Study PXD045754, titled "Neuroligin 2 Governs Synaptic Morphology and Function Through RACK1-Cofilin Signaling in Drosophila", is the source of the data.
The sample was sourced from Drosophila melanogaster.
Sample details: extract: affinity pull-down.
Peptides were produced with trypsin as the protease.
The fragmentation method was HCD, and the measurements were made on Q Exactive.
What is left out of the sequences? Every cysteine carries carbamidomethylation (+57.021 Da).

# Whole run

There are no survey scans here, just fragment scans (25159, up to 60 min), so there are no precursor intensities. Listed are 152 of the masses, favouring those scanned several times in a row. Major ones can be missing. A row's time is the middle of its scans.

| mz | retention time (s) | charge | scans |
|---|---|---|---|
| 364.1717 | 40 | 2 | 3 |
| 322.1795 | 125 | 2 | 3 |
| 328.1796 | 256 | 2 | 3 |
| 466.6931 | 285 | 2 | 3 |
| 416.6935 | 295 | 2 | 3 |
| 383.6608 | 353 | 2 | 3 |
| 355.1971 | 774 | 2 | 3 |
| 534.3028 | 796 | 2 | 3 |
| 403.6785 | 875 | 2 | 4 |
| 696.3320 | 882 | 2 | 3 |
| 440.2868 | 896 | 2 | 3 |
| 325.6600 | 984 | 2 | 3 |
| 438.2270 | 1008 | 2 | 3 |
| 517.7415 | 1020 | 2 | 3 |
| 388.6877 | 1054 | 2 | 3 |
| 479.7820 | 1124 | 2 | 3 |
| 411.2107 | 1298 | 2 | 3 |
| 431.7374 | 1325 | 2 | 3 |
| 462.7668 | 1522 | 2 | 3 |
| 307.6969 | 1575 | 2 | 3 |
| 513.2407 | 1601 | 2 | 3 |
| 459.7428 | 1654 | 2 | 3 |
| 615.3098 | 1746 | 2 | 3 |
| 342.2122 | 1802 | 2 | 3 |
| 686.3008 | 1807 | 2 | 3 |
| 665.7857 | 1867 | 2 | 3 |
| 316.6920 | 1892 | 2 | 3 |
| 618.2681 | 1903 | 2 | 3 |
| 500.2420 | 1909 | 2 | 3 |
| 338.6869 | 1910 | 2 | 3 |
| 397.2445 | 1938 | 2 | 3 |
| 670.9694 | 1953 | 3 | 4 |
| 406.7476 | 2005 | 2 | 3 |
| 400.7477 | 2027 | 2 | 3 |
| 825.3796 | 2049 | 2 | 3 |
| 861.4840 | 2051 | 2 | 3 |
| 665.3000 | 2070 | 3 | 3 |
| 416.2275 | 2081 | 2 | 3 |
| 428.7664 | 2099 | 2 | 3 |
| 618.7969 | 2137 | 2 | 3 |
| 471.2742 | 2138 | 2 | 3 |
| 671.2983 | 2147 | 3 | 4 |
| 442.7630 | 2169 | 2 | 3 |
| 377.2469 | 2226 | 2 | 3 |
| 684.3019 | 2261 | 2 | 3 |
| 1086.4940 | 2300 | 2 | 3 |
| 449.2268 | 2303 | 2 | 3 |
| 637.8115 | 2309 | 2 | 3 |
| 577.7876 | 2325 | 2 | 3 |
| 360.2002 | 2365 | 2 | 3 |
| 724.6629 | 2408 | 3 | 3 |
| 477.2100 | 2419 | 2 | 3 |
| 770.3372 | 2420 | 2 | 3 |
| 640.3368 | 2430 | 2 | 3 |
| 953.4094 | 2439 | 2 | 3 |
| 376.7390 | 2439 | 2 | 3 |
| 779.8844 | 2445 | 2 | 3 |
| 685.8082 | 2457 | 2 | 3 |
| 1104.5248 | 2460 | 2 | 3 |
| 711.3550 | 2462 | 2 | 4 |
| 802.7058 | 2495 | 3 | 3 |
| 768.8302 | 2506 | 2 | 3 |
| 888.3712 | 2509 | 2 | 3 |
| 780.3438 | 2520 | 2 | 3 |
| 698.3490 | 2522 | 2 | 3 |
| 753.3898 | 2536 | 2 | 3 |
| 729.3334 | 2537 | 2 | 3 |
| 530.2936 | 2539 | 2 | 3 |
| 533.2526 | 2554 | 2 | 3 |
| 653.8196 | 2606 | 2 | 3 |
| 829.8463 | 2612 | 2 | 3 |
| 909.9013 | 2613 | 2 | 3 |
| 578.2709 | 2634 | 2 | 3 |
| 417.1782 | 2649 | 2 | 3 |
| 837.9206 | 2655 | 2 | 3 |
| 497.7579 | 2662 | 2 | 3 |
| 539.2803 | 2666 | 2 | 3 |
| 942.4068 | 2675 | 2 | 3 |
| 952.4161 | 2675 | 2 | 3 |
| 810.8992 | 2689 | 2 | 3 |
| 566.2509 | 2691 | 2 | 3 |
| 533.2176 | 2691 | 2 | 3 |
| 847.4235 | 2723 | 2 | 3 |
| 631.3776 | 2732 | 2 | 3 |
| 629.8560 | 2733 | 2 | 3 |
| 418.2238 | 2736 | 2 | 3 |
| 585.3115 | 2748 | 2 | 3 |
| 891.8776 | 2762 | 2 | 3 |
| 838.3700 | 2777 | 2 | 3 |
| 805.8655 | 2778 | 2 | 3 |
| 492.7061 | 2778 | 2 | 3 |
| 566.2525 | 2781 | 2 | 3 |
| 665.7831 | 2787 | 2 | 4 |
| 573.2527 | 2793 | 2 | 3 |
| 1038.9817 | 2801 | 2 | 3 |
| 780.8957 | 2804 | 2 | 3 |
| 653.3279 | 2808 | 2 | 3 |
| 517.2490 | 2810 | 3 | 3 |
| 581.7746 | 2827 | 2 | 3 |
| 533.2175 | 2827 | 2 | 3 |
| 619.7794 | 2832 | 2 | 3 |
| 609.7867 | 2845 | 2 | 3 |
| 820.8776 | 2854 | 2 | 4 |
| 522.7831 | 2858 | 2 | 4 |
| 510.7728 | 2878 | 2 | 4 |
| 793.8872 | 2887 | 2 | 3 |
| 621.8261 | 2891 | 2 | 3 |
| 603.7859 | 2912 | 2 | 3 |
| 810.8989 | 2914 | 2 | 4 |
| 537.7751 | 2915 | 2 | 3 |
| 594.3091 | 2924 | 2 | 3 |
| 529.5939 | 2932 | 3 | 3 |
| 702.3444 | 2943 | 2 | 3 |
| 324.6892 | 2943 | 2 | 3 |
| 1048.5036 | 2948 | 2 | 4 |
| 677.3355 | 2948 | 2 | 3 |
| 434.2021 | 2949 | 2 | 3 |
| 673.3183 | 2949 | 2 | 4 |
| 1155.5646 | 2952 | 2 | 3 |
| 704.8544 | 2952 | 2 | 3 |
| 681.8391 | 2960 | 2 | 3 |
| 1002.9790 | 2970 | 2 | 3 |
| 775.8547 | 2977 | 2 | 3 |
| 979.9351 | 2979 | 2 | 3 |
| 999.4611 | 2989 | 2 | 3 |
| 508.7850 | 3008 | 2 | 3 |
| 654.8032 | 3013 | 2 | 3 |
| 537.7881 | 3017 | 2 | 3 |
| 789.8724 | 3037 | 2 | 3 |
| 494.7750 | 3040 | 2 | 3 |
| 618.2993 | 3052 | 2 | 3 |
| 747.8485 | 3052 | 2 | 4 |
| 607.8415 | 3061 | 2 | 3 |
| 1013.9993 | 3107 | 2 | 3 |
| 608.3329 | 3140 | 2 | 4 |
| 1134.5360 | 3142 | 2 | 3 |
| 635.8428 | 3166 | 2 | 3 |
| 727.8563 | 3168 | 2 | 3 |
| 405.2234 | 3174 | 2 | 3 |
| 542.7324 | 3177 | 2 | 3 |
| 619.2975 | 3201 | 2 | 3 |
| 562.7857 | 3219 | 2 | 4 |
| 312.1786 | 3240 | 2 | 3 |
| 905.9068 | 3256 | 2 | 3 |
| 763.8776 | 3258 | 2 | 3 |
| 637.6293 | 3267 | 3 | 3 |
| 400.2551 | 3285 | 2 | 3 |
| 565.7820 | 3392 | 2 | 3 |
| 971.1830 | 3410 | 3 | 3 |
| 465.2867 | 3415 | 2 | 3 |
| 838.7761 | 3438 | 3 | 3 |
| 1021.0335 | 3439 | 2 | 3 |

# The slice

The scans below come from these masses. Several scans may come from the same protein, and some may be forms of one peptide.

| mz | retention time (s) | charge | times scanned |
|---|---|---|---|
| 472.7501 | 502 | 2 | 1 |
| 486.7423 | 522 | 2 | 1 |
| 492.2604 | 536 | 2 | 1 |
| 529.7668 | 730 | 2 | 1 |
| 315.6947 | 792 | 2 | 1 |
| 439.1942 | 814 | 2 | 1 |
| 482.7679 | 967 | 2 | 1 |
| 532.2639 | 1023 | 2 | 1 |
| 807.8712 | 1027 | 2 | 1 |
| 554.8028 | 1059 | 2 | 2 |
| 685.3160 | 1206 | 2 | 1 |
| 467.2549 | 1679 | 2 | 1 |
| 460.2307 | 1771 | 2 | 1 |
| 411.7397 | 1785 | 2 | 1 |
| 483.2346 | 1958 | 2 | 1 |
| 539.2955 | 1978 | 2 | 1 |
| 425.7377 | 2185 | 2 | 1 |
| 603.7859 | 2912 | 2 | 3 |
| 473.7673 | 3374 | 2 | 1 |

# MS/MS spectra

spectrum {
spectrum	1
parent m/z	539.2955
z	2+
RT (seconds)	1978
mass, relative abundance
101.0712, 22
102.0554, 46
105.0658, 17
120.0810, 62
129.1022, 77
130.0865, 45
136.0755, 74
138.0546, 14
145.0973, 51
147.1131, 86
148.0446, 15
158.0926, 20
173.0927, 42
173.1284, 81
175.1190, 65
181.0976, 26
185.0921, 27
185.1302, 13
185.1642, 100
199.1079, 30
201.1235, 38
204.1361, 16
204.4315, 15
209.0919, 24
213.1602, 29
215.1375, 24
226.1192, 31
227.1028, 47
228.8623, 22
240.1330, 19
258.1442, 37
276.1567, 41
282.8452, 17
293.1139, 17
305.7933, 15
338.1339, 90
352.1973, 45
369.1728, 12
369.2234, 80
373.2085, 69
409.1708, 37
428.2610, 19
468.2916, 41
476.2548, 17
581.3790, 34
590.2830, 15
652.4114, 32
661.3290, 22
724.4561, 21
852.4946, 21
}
Potential peptides: unidentified

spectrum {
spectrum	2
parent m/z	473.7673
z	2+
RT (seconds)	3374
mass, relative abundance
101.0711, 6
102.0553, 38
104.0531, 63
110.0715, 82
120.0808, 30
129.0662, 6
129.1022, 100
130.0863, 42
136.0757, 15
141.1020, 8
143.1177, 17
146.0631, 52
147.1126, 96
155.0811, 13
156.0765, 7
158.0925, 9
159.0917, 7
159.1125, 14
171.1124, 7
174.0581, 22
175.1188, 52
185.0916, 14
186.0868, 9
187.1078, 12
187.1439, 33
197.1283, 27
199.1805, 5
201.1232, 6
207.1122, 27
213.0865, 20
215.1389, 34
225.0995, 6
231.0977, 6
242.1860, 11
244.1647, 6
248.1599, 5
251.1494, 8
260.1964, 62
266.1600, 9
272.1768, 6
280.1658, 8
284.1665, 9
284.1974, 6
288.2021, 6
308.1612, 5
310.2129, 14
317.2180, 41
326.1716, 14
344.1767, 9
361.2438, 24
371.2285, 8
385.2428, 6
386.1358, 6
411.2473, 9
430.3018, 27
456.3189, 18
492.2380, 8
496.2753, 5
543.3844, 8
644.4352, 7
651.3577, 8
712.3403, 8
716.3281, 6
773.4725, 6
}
Potential peptides:
#1 [Acetyl]-METLLGIK: strong
#2 [Acetyl]-METILGIK: very weak
Source protein: Proteasome subunit beta (Prosbeta4, Q9VJJ0)
Matched peaks for the leading candidate: y1 (147.11); y2 (260.20); y3 (317.22); y4 (430.30); y5 (543.38); y6 (644.44); y7 (773.47); b1 (174.06); y1-H2O (129.10); y1-NH3 (130.09); y2-H2O (242.19); b3-H2O (386.14); a1 (146.06); LLG internal (284.20); TLLG internal (385.24); immonium E (102.06); immonium M (104.05)

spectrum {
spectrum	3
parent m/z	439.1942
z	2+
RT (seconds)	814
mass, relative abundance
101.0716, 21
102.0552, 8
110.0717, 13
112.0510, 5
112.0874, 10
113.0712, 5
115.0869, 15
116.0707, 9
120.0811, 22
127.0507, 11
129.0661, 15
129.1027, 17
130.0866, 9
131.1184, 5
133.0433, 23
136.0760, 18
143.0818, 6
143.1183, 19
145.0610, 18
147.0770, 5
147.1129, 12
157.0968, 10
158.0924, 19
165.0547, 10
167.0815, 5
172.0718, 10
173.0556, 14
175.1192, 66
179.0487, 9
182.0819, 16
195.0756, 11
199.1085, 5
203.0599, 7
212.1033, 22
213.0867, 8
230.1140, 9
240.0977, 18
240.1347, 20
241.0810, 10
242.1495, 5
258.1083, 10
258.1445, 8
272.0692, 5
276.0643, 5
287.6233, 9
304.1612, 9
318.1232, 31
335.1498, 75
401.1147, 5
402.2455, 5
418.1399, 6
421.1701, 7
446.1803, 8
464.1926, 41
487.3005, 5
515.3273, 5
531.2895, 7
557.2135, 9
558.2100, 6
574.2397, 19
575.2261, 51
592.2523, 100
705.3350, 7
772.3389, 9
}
Potential peptides:
#1 DGIQECR: very strong
Source protein: Acyl-coenzyme A oxidase (Acox3, B7Z028)
Matched peaks: y1 (175.12); y2 (335.15); y3 (464.19); y4 (592.25); y5 (705.34); b2 (173.06); y1-NH3 (158.09); y2-NH3 (318.12); y3-H2O (446.18); y4-H2O (574.24); y4-NH3 (575.23); y4-H2O++ (287.62); a2 (145.06); a3 (258.14); QE-CO internal (230.11); QE-H2O internal (240.10); IQ internal (242.15); QE internal (258.11); QEC internal (418.14); immonium Q (101.07); immonium E (102.06); immonium R-NH3 (112.09); immonium C(cam) (133.04)

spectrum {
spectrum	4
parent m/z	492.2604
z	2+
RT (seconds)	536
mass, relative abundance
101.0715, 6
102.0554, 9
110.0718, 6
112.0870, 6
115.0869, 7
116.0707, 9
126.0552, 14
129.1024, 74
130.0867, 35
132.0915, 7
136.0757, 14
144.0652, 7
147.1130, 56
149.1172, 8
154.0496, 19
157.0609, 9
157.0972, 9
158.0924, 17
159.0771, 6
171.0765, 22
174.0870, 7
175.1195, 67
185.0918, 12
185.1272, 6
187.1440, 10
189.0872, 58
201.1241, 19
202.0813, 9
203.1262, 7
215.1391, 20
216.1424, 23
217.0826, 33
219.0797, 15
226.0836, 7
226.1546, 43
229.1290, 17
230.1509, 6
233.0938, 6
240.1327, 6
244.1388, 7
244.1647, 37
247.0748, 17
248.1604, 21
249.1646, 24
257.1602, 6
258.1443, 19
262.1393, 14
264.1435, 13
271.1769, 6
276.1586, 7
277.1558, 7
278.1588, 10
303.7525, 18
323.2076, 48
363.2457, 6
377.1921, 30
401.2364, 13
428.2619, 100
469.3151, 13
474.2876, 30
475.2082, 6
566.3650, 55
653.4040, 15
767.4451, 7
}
Potential peptides:
#1 SENSPPKPK: very strong
Source protein: Isoform 2 of Nicotinate phosphoribosyltransferase (Naprt, Q9VQX4-2) (or a close relative)
Matched peaks: y1 (147.11); y2 (244.16); y4 (469.32); y5 (566.37); y6 (653.40); y7 (767.45); b2 (217.08); y1-H2O (129.10); y1-NH3 (130.09); y2-H2O (226.15); a2 (189.09); PPK internal (323.21); immonium E (102.06)

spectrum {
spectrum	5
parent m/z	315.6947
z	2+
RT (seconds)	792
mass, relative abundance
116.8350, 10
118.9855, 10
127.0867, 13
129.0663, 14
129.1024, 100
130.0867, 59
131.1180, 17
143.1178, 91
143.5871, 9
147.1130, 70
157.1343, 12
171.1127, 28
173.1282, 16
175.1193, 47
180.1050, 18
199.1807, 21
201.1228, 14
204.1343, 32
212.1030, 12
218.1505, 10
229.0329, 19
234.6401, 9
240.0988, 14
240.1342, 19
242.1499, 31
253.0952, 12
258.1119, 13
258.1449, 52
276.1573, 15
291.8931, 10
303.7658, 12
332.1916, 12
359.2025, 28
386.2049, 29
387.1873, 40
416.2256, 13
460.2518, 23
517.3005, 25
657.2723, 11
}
Potential peptides: unassigned

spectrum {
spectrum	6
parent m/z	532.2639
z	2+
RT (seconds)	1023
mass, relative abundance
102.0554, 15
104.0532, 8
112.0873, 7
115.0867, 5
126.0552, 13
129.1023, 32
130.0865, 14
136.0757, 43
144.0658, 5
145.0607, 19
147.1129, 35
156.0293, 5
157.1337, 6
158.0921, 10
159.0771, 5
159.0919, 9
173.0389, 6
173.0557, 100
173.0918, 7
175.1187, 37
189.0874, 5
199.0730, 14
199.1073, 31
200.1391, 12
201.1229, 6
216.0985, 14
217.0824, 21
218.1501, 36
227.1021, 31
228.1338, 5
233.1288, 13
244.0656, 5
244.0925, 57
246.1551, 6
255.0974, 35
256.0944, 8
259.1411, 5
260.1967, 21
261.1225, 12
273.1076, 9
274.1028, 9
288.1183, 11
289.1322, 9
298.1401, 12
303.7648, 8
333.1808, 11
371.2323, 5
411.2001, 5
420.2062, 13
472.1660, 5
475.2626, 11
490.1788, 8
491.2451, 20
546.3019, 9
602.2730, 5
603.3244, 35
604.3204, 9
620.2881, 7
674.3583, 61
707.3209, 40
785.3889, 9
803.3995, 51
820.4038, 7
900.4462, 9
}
Potential peptides:
#1 YPEAGAGTAAR: very strong
Source protein: glutamyl aminopeptidase (CG32473-RC, C7LAE2)
Matched peaks: y1 (175.12); y2 (246.16); y5 (475.26); y6 (546.30); y7 (603.32); y8 (674.36); y9 (803.40); y10 (900.45); b2 (261.12); y1-NH3 (158.09); y9-H2O (785.39); a2 (233.13); PEA internal (298.14); immonium E (102.06); immonium R-NH3 (112.09); immonium Y (136.08)
Likely interfering peptide: DGAISEASDAK [z=2] - y1 (147.11); b2 (173.06); y2 (218.15); b3 (244.09); y4 (420.21); y5 (491.25); y6 (620.29); y7 (707.32); y8 (820.40)

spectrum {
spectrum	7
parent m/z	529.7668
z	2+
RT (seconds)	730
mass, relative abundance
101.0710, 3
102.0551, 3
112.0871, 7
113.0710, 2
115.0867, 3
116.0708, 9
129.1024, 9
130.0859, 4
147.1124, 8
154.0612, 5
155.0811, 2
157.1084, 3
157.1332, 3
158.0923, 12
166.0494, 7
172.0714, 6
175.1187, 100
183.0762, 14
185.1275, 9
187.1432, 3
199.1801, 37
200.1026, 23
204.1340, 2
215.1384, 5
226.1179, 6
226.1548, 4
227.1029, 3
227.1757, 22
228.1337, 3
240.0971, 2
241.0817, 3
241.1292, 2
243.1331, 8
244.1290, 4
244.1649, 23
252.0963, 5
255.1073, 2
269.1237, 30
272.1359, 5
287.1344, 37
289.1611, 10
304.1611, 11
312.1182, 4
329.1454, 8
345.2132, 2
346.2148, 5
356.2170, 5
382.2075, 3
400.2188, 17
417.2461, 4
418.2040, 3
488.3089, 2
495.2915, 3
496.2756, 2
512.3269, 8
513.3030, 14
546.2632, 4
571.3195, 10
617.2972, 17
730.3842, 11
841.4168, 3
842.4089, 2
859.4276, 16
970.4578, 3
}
Potential peptides:
#1 AQEIAQENR: very strong
Source protein: Probable methylcrotonoyl-CoA carboxylase beta chain, mitochondrial (Mccc2, Q9V9A7)
Matched peaks: y1 (175.12); y2 (289.16); y3 (418.20); y4 (546.26); y5 (617.30); y6 (730.38); y7 (859.43); b2 (200.10); b3 (329.15); y1-H2O (157.11); y1-NH3 (158.09); y2-NH3 (272.14); y7-H2O (841.42); y8-NH3 (970.46); b2-NH3 (183.08); b3-NH3 (312.12); immonium Q (101.07); immonium E (102.06); immonium R-NH3 (112.09)

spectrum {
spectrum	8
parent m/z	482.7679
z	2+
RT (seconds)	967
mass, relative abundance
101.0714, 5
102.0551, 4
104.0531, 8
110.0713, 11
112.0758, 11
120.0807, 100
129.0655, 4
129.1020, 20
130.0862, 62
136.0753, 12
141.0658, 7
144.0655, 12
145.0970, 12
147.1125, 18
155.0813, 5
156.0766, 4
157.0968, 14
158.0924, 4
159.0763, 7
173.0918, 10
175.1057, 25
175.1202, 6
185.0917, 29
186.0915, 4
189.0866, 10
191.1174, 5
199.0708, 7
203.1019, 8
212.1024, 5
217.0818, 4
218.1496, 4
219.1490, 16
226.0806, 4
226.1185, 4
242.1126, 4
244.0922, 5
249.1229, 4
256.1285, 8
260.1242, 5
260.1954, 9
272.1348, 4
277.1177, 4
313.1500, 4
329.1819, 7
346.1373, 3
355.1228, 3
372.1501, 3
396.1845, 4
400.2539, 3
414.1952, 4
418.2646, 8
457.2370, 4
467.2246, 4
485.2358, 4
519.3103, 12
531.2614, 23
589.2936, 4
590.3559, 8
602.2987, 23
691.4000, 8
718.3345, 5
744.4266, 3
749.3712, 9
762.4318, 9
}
Potential peptides:
#1 TTATATGTLK: very strong
Source protein: Isoform 2 of Nicotinate phosphoribosyltransferase (Naprt, Q9VQX4-2) (or a close relative)
Matched peaks: y1 (147.11); y2 (260.20); y4 (418.26); y5 (519.31); y6 (590.36); y7 (691.40); y8 (762.43); b2 (203.10); y1-H2O (129.10); y1-NH3 (130.09); y4-H2O (400.25); y8-H2O (744.43); b2-H2O (185.09); b3-H2O (256.13); a2 (175.11); TGT-H2O internal (242.11); TGT internal (260.12)

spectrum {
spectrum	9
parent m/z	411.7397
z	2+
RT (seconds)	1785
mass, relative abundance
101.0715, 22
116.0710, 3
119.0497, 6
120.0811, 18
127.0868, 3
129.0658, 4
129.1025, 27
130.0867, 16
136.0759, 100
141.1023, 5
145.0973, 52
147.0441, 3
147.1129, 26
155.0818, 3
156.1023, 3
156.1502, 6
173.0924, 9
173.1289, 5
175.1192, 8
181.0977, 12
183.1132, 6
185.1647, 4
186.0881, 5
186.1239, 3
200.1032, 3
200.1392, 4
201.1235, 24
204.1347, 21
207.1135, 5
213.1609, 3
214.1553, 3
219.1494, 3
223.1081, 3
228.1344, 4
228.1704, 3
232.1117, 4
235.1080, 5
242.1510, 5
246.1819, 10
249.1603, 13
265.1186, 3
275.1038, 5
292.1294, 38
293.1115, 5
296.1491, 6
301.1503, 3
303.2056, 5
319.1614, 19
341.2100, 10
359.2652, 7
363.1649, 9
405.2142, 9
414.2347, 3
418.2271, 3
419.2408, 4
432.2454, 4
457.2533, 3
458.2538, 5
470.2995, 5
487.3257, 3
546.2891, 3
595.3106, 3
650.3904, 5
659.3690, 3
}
Potential peptides:
#1 TAYQIVK: very strong
Source protein: Multiple inositol polyphosphate phosphatase 1 (Mipp1, Q9VV72)
Matched peaks: y1 (147.11); y2 (246.18); y3 (359.27); y4 (487.33); y5 (650.39); b2 (173.09); y1-H2O (129.10); y1-NH3 (130.09); y2-H2O (228.17); y4-NH3 (470.30); b2-H2O (155.08); a2 (145.10); AYQ internal (363.16); YQI internal (405.21); immonium Q (101.07); immonium Y (136.08)

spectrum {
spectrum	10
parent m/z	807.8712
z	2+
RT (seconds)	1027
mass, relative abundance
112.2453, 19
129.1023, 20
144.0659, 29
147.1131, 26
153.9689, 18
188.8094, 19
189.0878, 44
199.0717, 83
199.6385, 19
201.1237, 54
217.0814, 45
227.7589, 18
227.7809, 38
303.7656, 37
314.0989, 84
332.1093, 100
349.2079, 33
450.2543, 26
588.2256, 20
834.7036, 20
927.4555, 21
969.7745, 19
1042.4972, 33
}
Potential peptides:
#1 DTDIQDTSTSTTTTK: very strong
Source protein: Isoform 2 of Nicotinate phosphoribosyltransferase (Naprt, Q9VQX4-2) (or a close relative)
Matched peaks: y1 (147.11); y3 (349.21); y4 (450.25); y9 (927.46); y10 (1042.50); b2 (217.08); b3 (332.11); y1-H2O (129.10); b2-H2O (199.07); b3-H2O (314.10); a2 (189.09)

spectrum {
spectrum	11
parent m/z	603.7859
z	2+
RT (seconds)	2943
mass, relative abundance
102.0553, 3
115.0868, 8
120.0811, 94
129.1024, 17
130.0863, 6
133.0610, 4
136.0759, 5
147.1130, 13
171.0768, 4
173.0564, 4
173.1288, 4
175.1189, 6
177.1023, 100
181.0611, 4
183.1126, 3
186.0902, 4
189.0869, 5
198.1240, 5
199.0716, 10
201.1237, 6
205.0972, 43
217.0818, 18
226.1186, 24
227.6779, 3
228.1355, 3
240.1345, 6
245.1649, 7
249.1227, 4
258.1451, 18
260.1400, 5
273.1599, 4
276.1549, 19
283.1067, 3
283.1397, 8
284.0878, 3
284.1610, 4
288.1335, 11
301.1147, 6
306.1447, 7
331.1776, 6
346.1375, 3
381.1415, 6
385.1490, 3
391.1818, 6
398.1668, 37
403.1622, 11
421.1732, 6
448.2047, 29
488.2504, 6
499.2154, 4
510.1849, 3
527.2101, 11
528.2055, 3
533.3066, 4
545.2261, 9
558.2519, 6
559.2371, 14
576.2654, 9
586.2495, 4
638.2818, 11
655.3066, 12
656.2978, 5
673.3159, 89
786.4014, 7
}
Potential peptides:
#1 GFTDIPQGDEK: very strong
Source protein: Cathepsin L1 (CtsL1, Q95029)
Matched peaks: y1 (147.11); y2 (276.15); y3 (391.18); y4 (448.20); y5 (576.27); y6 (673.32); y7 (786.40); b2 (205.10); b3 (306.14); b4 (421.17); y1-H2O (129.10); y1-NH3 (130.09); y2-H2O (258.15); y5-H2O (558.25); y5-NH3 (559.24); y6-H2O (655.31); b3-H2O (288.13); b4-H2O (403.16); a2 (177.10); GD internal (173.06); TD-CO internal (189.09); PQ-CO internal (198.12); TD-H2O internal (199.07); TD internal (217.08); PQ internal (226.12); FT internal (249.12); PQG internal (283.14); QGD internal (301.11); PQGD internal (398.17); PQGDE internal (527.21); immonium E (102.06); immonium F (120.08)

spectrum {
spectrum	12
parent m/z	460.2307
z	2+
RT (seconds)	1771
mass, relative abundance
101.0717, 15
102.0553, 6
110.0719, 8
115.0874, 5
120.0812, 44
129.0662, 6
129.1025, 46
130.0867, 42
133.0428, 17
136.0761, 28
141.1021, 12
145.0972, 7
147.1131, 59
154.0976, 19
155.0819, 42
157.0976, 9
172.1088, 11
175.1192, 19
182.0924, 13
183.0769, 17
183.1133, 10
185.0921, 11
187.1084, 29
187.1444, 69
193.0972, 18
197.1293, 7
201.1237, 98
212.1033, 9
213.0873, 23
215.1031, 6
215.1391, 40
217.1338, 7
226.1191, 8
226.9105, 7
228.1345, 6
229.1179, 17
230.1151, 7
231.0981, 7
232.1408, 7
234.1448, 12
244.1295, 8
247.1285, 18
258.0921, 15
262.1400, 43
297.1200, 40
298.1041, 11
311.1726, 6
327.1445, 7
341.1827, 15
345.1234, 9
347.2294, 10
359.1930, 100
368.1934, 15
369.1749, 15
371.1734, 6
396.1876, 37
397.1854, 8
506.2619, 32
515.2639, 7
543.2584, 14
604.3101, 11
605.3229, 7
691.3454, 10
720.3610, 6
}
Potential peptides:
#1 QADVFPDK: very strong
Source protein: Probable methylcrotonoyl-CoA carboxylase beta chain, mitochondrial (Mccc2, Q9V9A7)
Matched peaks: y1 (147.11); y2 (262.14); y3 (359.19); y4 (506.26); y6 (720.36); y1-H2O (129.10); y1-NH3 (130.09); y2-H2O (244.13); y3-H2O (341.18); b2-H2O (182.09); b2-NH3 (183.08); b3-H2O (297.12); b3-NH3 (298.10); b4-H2O (396.19); b5-H2O (543.26); a1 (101.07); a2 (172.11); PD-CO internal (185.09); DV-CO internal (187.11); PD internal (213.09); DV internal (215.10); immonium F (120.08)

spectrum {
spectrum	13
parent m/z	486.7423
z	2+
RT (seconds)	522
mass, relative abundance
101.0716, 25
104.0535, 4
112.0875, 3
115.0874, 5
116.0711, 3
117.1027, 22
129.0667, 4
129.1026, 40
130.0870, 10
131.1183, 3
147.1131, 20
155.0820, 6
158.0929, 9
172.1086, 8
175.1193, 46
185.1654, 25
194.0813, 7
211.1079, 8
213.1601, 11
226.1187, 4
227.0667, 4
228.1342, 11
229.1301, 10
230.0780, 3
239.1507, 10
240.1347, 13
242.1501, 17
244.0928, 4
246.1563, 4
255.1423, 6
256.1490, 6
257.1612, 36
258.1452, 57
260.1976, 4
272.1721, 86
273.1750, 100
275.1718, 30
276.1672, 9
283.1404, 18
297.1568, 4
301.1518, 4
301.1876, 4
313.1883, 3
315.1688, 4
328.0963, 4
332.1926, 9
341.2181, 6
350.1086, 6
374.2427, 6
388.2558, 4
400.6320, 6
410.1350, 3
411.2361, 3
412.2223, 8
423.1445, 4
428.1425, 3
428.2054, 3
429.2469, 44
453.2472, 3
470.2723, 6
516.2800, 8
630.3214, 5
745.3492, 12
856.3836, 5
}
Potential peptides:
#1 VQDNSPGQK: very strong
Source protein: Grasp65 (Grasp65, Q9VW57)
Matched peaks: y1 (147.11); y2 (275.17); y3 (332.19); y4 (429.25); y5 (516.28); y6 (630.32); y7 (745.35); b2 (228.13); y1-H2O (129.10); y1-NH3 (130.09); y2-H2O (257.16); y2-NH3 (258.15); y4-H2O (411.24); y4-NH3 (412.22); y8-NH3 (856.38); y8-H2O++ (428.21); b2-NH3 (211.11); a3 (315.17); PGQ internal (283.14); immonium Q (101.07)

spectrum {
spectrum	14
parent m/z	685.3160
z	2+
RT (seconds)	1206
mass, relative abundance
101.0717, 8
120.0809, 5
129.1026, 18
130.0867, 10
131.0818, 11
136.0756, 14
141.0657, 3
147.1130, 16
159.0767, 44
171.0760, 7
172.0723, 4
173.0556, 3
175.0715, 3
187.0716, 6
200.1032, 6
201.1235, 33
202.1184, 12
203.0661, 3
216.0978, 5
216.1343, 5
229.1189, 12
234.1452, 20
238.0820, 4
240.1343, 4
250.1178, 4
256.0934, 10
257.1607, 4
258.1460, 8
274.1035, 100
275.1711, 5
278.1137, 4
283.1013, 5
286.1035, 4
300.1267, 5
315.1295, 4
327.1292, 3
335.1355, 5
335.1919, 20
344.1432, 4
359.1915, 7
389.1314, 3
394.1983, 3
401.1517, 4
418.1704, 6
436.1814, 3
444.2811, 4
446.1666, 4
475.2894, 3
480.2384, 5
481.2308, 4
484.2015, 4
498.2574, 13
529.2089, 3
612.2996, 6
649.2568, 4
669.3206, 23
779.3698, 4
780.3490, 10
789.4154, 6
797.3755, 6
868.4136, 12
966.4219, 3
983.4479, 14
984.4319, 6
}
Potential peptides:
#1 TGDIDAQGNYTSK: very strong
Source protein: Acyl-coenzyme A oxidase (Acox3, B7Z028)
Matched peaks: y1 (147.11); y2 (234.15); y3 (335.19); y4 (498.26); y5 (612.30); y6 (669.32); y7 (797.38); y8 (868.41); y9 (983.45); b2 (159.08); b3 (274.10); y1-H2O (129.10); y1-NH3 (130.09); y2-H2O (216.13); y4-NH3 (481.23); y7-H2O (779.37); y7-NH3 (780.35); y9-NH3 (966.42); b2-H2O (141.07); b3-H2O (256.09); b5-H2O (484.20); a2 (131.08); GN internal (172.07); GD internal (173.06); DA internal (187.07); AQ internal (200.10); DI-CO internal (201.12); DI internal (229.12); NY-CO internal (250.12); NY internal (278.11); DAQ internal (315.13); GNY internal (335.14); DID internal (344.14); GNYT internal (436.18); immonium Q (101.07); immonium Y (136.08)

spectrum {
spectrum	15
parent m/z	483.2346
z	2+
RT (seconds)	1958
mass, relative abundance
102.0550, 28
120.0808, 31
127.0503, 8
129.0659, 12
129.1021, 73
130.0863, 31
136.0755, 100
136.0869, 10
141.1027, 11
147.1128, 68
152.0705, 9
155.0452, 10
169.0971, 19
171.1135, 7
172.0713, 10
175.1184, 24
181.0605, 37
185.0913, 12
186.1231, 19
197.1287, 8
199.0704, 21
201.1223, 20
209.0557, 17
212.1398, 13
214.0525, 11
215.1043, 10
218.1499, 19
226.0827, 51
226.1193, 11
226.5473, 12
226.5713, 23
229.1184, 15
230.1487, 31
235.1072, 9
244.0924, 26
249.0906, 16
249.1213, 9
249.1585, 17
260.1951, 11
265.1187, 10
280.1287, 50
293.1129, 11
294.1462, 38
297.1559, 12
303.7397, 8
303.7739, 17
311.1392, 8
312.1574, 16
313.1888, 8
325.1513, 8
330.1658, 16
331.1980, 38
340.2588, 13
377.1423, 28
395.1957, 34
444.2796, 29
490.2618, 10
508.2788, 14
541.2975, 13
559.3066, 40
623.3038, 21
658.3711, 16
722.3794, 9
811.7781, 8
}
Potential peptides:
#1 ENVDLTM[Oxidation]K: very strong
Source protein: Acyl-coenzyme A oxidase (Acox3, B7Z028)
Matched peaks: y1 (147.11); y2 (294.15); y3 (395.20); y4 (508.28); y5 (623.30); y5++ (312.16); y6 (722.38); b2 (244.09); y1-H2O (129.10); y1-NH3 (130.09); y2-CH4SO (230.15); y3-CH4SO (331.20); y4-CH4SO (444.28); y5-CH4SO (559.31); b2-H2O (226.08); b3-H2O (325.15); a1 (102.06); DLT internal (330.17)

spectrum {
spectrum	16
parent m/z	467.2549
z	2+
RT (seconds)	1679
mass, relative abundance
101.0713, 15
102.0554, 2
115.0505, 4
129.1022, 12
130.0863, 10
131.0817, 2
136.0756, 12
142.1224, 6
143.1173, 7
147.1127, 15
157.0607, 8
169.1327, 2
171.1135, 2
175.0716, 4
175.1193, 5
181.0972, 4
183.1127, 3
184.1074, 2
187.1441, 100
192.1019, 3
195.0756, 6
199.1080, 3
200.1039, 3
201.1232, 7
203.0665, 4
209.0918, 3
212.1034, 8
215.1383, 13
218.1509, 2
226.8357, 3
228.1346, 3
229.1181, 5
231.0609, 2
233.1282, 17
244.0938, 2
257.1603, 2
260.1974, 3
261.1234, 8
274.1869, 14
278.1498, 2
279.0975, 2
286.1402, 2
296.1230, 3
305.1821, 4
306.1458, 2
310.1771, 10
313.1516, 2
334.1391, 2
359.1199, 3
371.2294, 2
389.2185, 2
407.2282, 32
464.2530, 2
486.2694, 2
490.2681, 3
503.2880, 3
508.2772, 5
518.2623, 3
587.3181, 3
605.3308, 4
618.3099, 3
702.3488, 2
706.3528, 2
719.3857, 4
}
Potential peptides:
#1 TLNPTPYK: very strong
Source protein: Isoform 2 of Nicotinate phosphoribosyltransferase (Naprt, Q9VQX4-2) (or a close relative)
Matched peaks: y1 (147.11); y2 (310.18); y3 (407.23); y4 (508.28); y5 (605.33); b2 (215.14); y1-H2O (129.10); y1-NH3 (130.09); y3-H2O (389.22); y4-H2O (490.27); y5-H2O (587.32); y6-NH3 (702.35); a2 (187.14); PT-CO internal (171.11); PT-H2O internal (181.10); NP-CO internal (184.11); PT internal (199.11); NP internal (212.10); LN internal (228.13); PY-CO internal (233.13); PY internal (261.12); NPT internal (313.15); immonium Y (136.08)

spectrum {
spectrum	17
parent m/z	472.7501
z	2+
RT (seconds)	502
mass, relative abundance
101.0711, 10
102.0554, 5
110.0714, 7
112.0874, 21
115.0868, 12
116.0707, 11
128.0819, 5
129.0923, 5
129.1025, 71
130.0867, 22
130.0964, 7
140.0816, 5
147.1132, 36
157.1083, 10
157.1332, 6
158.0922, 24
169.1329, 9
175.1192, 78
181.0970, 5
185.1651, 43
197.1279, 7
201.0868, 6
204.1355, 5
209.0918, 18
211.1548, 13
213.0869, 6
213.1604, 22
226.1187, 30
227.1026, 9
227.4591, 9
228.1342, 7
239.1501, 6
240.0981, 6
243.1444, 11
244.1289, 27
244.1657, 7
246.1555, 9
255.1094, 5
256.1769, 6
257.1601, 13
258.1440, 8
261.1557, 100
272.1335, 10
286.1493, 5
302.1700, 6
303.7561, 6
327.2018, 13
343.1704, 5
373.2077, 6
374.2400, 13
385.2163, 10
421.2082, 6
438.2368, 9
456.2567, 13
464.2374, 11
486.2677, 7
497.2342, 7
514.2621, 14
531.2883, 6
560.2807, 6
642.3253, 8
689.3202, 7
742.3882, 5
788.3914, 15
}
Potential peptides:
#1 RVEEQQR: very strong
Source protein: Acyl-coenzyme A oxidase (Acox3, B7Z028)
Matched peaks: y1 (175.12); y4 (560.28); y5 (689.32); y6 (788.39); b2 (256.18); b3 (385.22); b4 (514.26); b5 (642.33); y1-H2O (157.11); y1-NH3 (158.09); y2-NH3 (286.15); y4-NH3++ (272.13); b2-NH3 (239.15); b4-NH3 (497.23); a4 (486.27); precursor-NH3++ (464.24); immonium Q (101.07); immonium E (102.06); immonium R-NH3 (112.09)

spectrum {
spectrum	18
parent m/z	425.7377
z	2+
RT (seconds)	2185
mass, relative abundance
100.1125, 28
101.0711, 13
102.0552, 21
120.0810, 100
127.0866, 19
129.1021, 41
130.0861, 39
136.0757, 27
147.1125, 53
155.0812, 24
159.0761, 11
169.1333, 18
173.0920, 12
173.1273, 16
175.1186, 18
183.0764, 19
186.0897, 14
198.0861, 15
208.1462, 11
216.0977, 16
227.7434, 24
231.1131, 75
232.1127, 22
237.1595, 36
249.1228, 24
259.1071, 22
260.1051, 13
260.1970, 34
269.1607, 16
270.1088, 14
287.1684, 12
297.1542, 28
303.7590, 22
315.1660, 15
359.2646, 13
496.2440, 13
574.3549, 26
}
Potential peptides: unidentified

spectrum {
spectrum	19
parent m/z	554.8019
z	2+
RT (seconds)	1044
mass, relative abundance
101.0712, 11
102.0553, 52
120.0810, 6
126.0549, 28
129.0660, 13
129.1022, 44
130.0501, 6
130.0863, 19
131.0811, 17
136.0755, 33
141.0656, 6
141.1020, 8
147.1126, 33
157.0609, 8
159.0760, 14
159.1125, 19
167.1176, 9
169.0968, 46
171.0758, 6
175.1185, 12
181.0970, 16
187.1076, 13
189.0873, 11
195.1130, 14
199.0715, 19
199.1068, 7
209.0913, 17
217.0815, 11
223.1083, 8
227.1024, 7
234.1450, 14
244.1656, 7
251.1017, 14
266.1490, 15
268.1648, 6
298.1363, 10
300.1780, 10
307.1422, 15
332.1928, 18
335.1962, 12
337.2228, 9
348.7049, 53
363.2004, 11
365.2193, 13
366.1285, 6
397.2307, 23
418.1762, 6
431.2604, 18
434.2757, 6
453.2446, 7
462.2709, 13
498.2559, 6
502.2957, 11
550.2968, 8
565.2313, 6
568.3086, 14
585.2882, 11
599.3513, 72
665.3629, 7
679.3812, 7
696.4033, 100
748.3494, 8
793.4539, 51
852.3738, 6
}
Potential peptides:
#1 VSEPPPAVGQK: very strong
Source protein: Isoform 2 of Nicotinate phosphoribosyltransferase (Naprt, Q9VQX4-2) (or a close relative)
Matched peaks: y1 (147.11); y3 (332.19); y4 (431.26); y5 (502.30); y6 (599.35); y6++ (300.18); y7 (696.40); y7++ (348.70); y8 (793.45); y8++ (397.23); b2 (187.11); y1-H2O (129.10); y1-NH3 (130.09); y7-NH3 (679.38); b2-H2O (169.10); b3-H2O (298.14); a2 (159.11); PP-CO internal (167.12); SE-CO internal (189.09); PP internal (195.11); SE-H2O internal (199.07); EP-CO internal (199.11); EP-H2O internal (209.09); SE internal (217.08); EP internal (227.10); PPA internal (266.15); PAV internal (268.16); PPPA internal (363.20); PPAV internal (365.22); PAVGQ internal (453.24); PPPAV internal (462.27); PPAVGQ internal (550.30); immonium Q (101.07); immonium E (102.06)

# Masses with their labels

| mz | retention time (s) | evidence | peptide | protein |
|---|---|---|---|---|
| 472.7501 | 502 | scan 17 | RVEEQQR | Acox3 |
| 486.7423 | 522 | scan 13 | VQDNSPGQK | Grasp65 |
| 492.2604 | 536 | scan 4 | SENSPPKPK | Naprt (or a close relative) |
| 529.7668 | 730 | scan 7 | AQEIAQENR | Mccc2 |
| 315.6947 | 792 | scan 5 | unknown | - |
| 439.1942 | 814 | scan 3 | DGIQECR | Acox3 |
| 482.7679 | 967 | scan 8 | TTATATGTLK | Naprt (or a close relative) |
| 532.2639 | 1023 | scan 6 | YPEAGAGTAAR | glutamyl aminopeptidase (C7LAE2) |
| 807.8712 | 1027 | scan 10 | DTDIQDTSTSTTTTK | Naprt (or a close relative) |
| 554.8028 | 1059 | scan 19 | VSEPPPAVGQK | Naprt (or a close relative) |
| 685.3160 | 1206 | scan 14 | TGDIDAQGNYTSK | Acox3 |
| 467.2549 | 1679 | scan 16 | TLNPTPYK | Naprt (or a close relative) |
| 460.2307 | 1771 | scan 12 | QADVFPDK | Mccc2 |
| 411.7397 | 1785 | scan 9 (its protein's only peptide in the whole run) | TAYQIVK | Mipp1 (rests on one peptide) |
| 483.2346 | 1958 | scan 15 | ENVDLTM[Oxidation]K | Acox3 |
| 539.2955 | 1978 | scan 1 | unknown | - |
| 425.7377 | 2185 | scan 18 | unknown | - |
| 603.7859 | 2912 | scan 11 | GFTDIPQGDEK | CtsL1 |
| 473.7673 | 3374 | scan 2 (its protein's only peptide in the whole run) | [Acetyl]-METLLGIK | Prosbeta4 (rests on one peptide) |

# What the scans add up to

- Scans 3, 14, 15 and 17: 4 peptides of Acyl-coenzyme A oxidase (Acox3, B7Z028). These scans cover residues 308-320, 408-415, 446-452 and 559-565 of its 724 residues.
- Scans 4, 8, 10, 16 and 19: 5 peptides of Isoform 2 of Nicotinate phosphoribosyltransferase (Naprt, Q9VQX4-2). These scans cover residues 323-331, 372-396, 564-574 and 635-642 of its 667 residues. Each could also come from a close relative.
- Scans 7 and 12: 2 peptides of Probable methylcrotonoyl-CoA carboxylase beta chain, mitochondrial (Mccc2, Q9V9A7). These scans cover residues 155-163 and 180-187 of its 578 residues.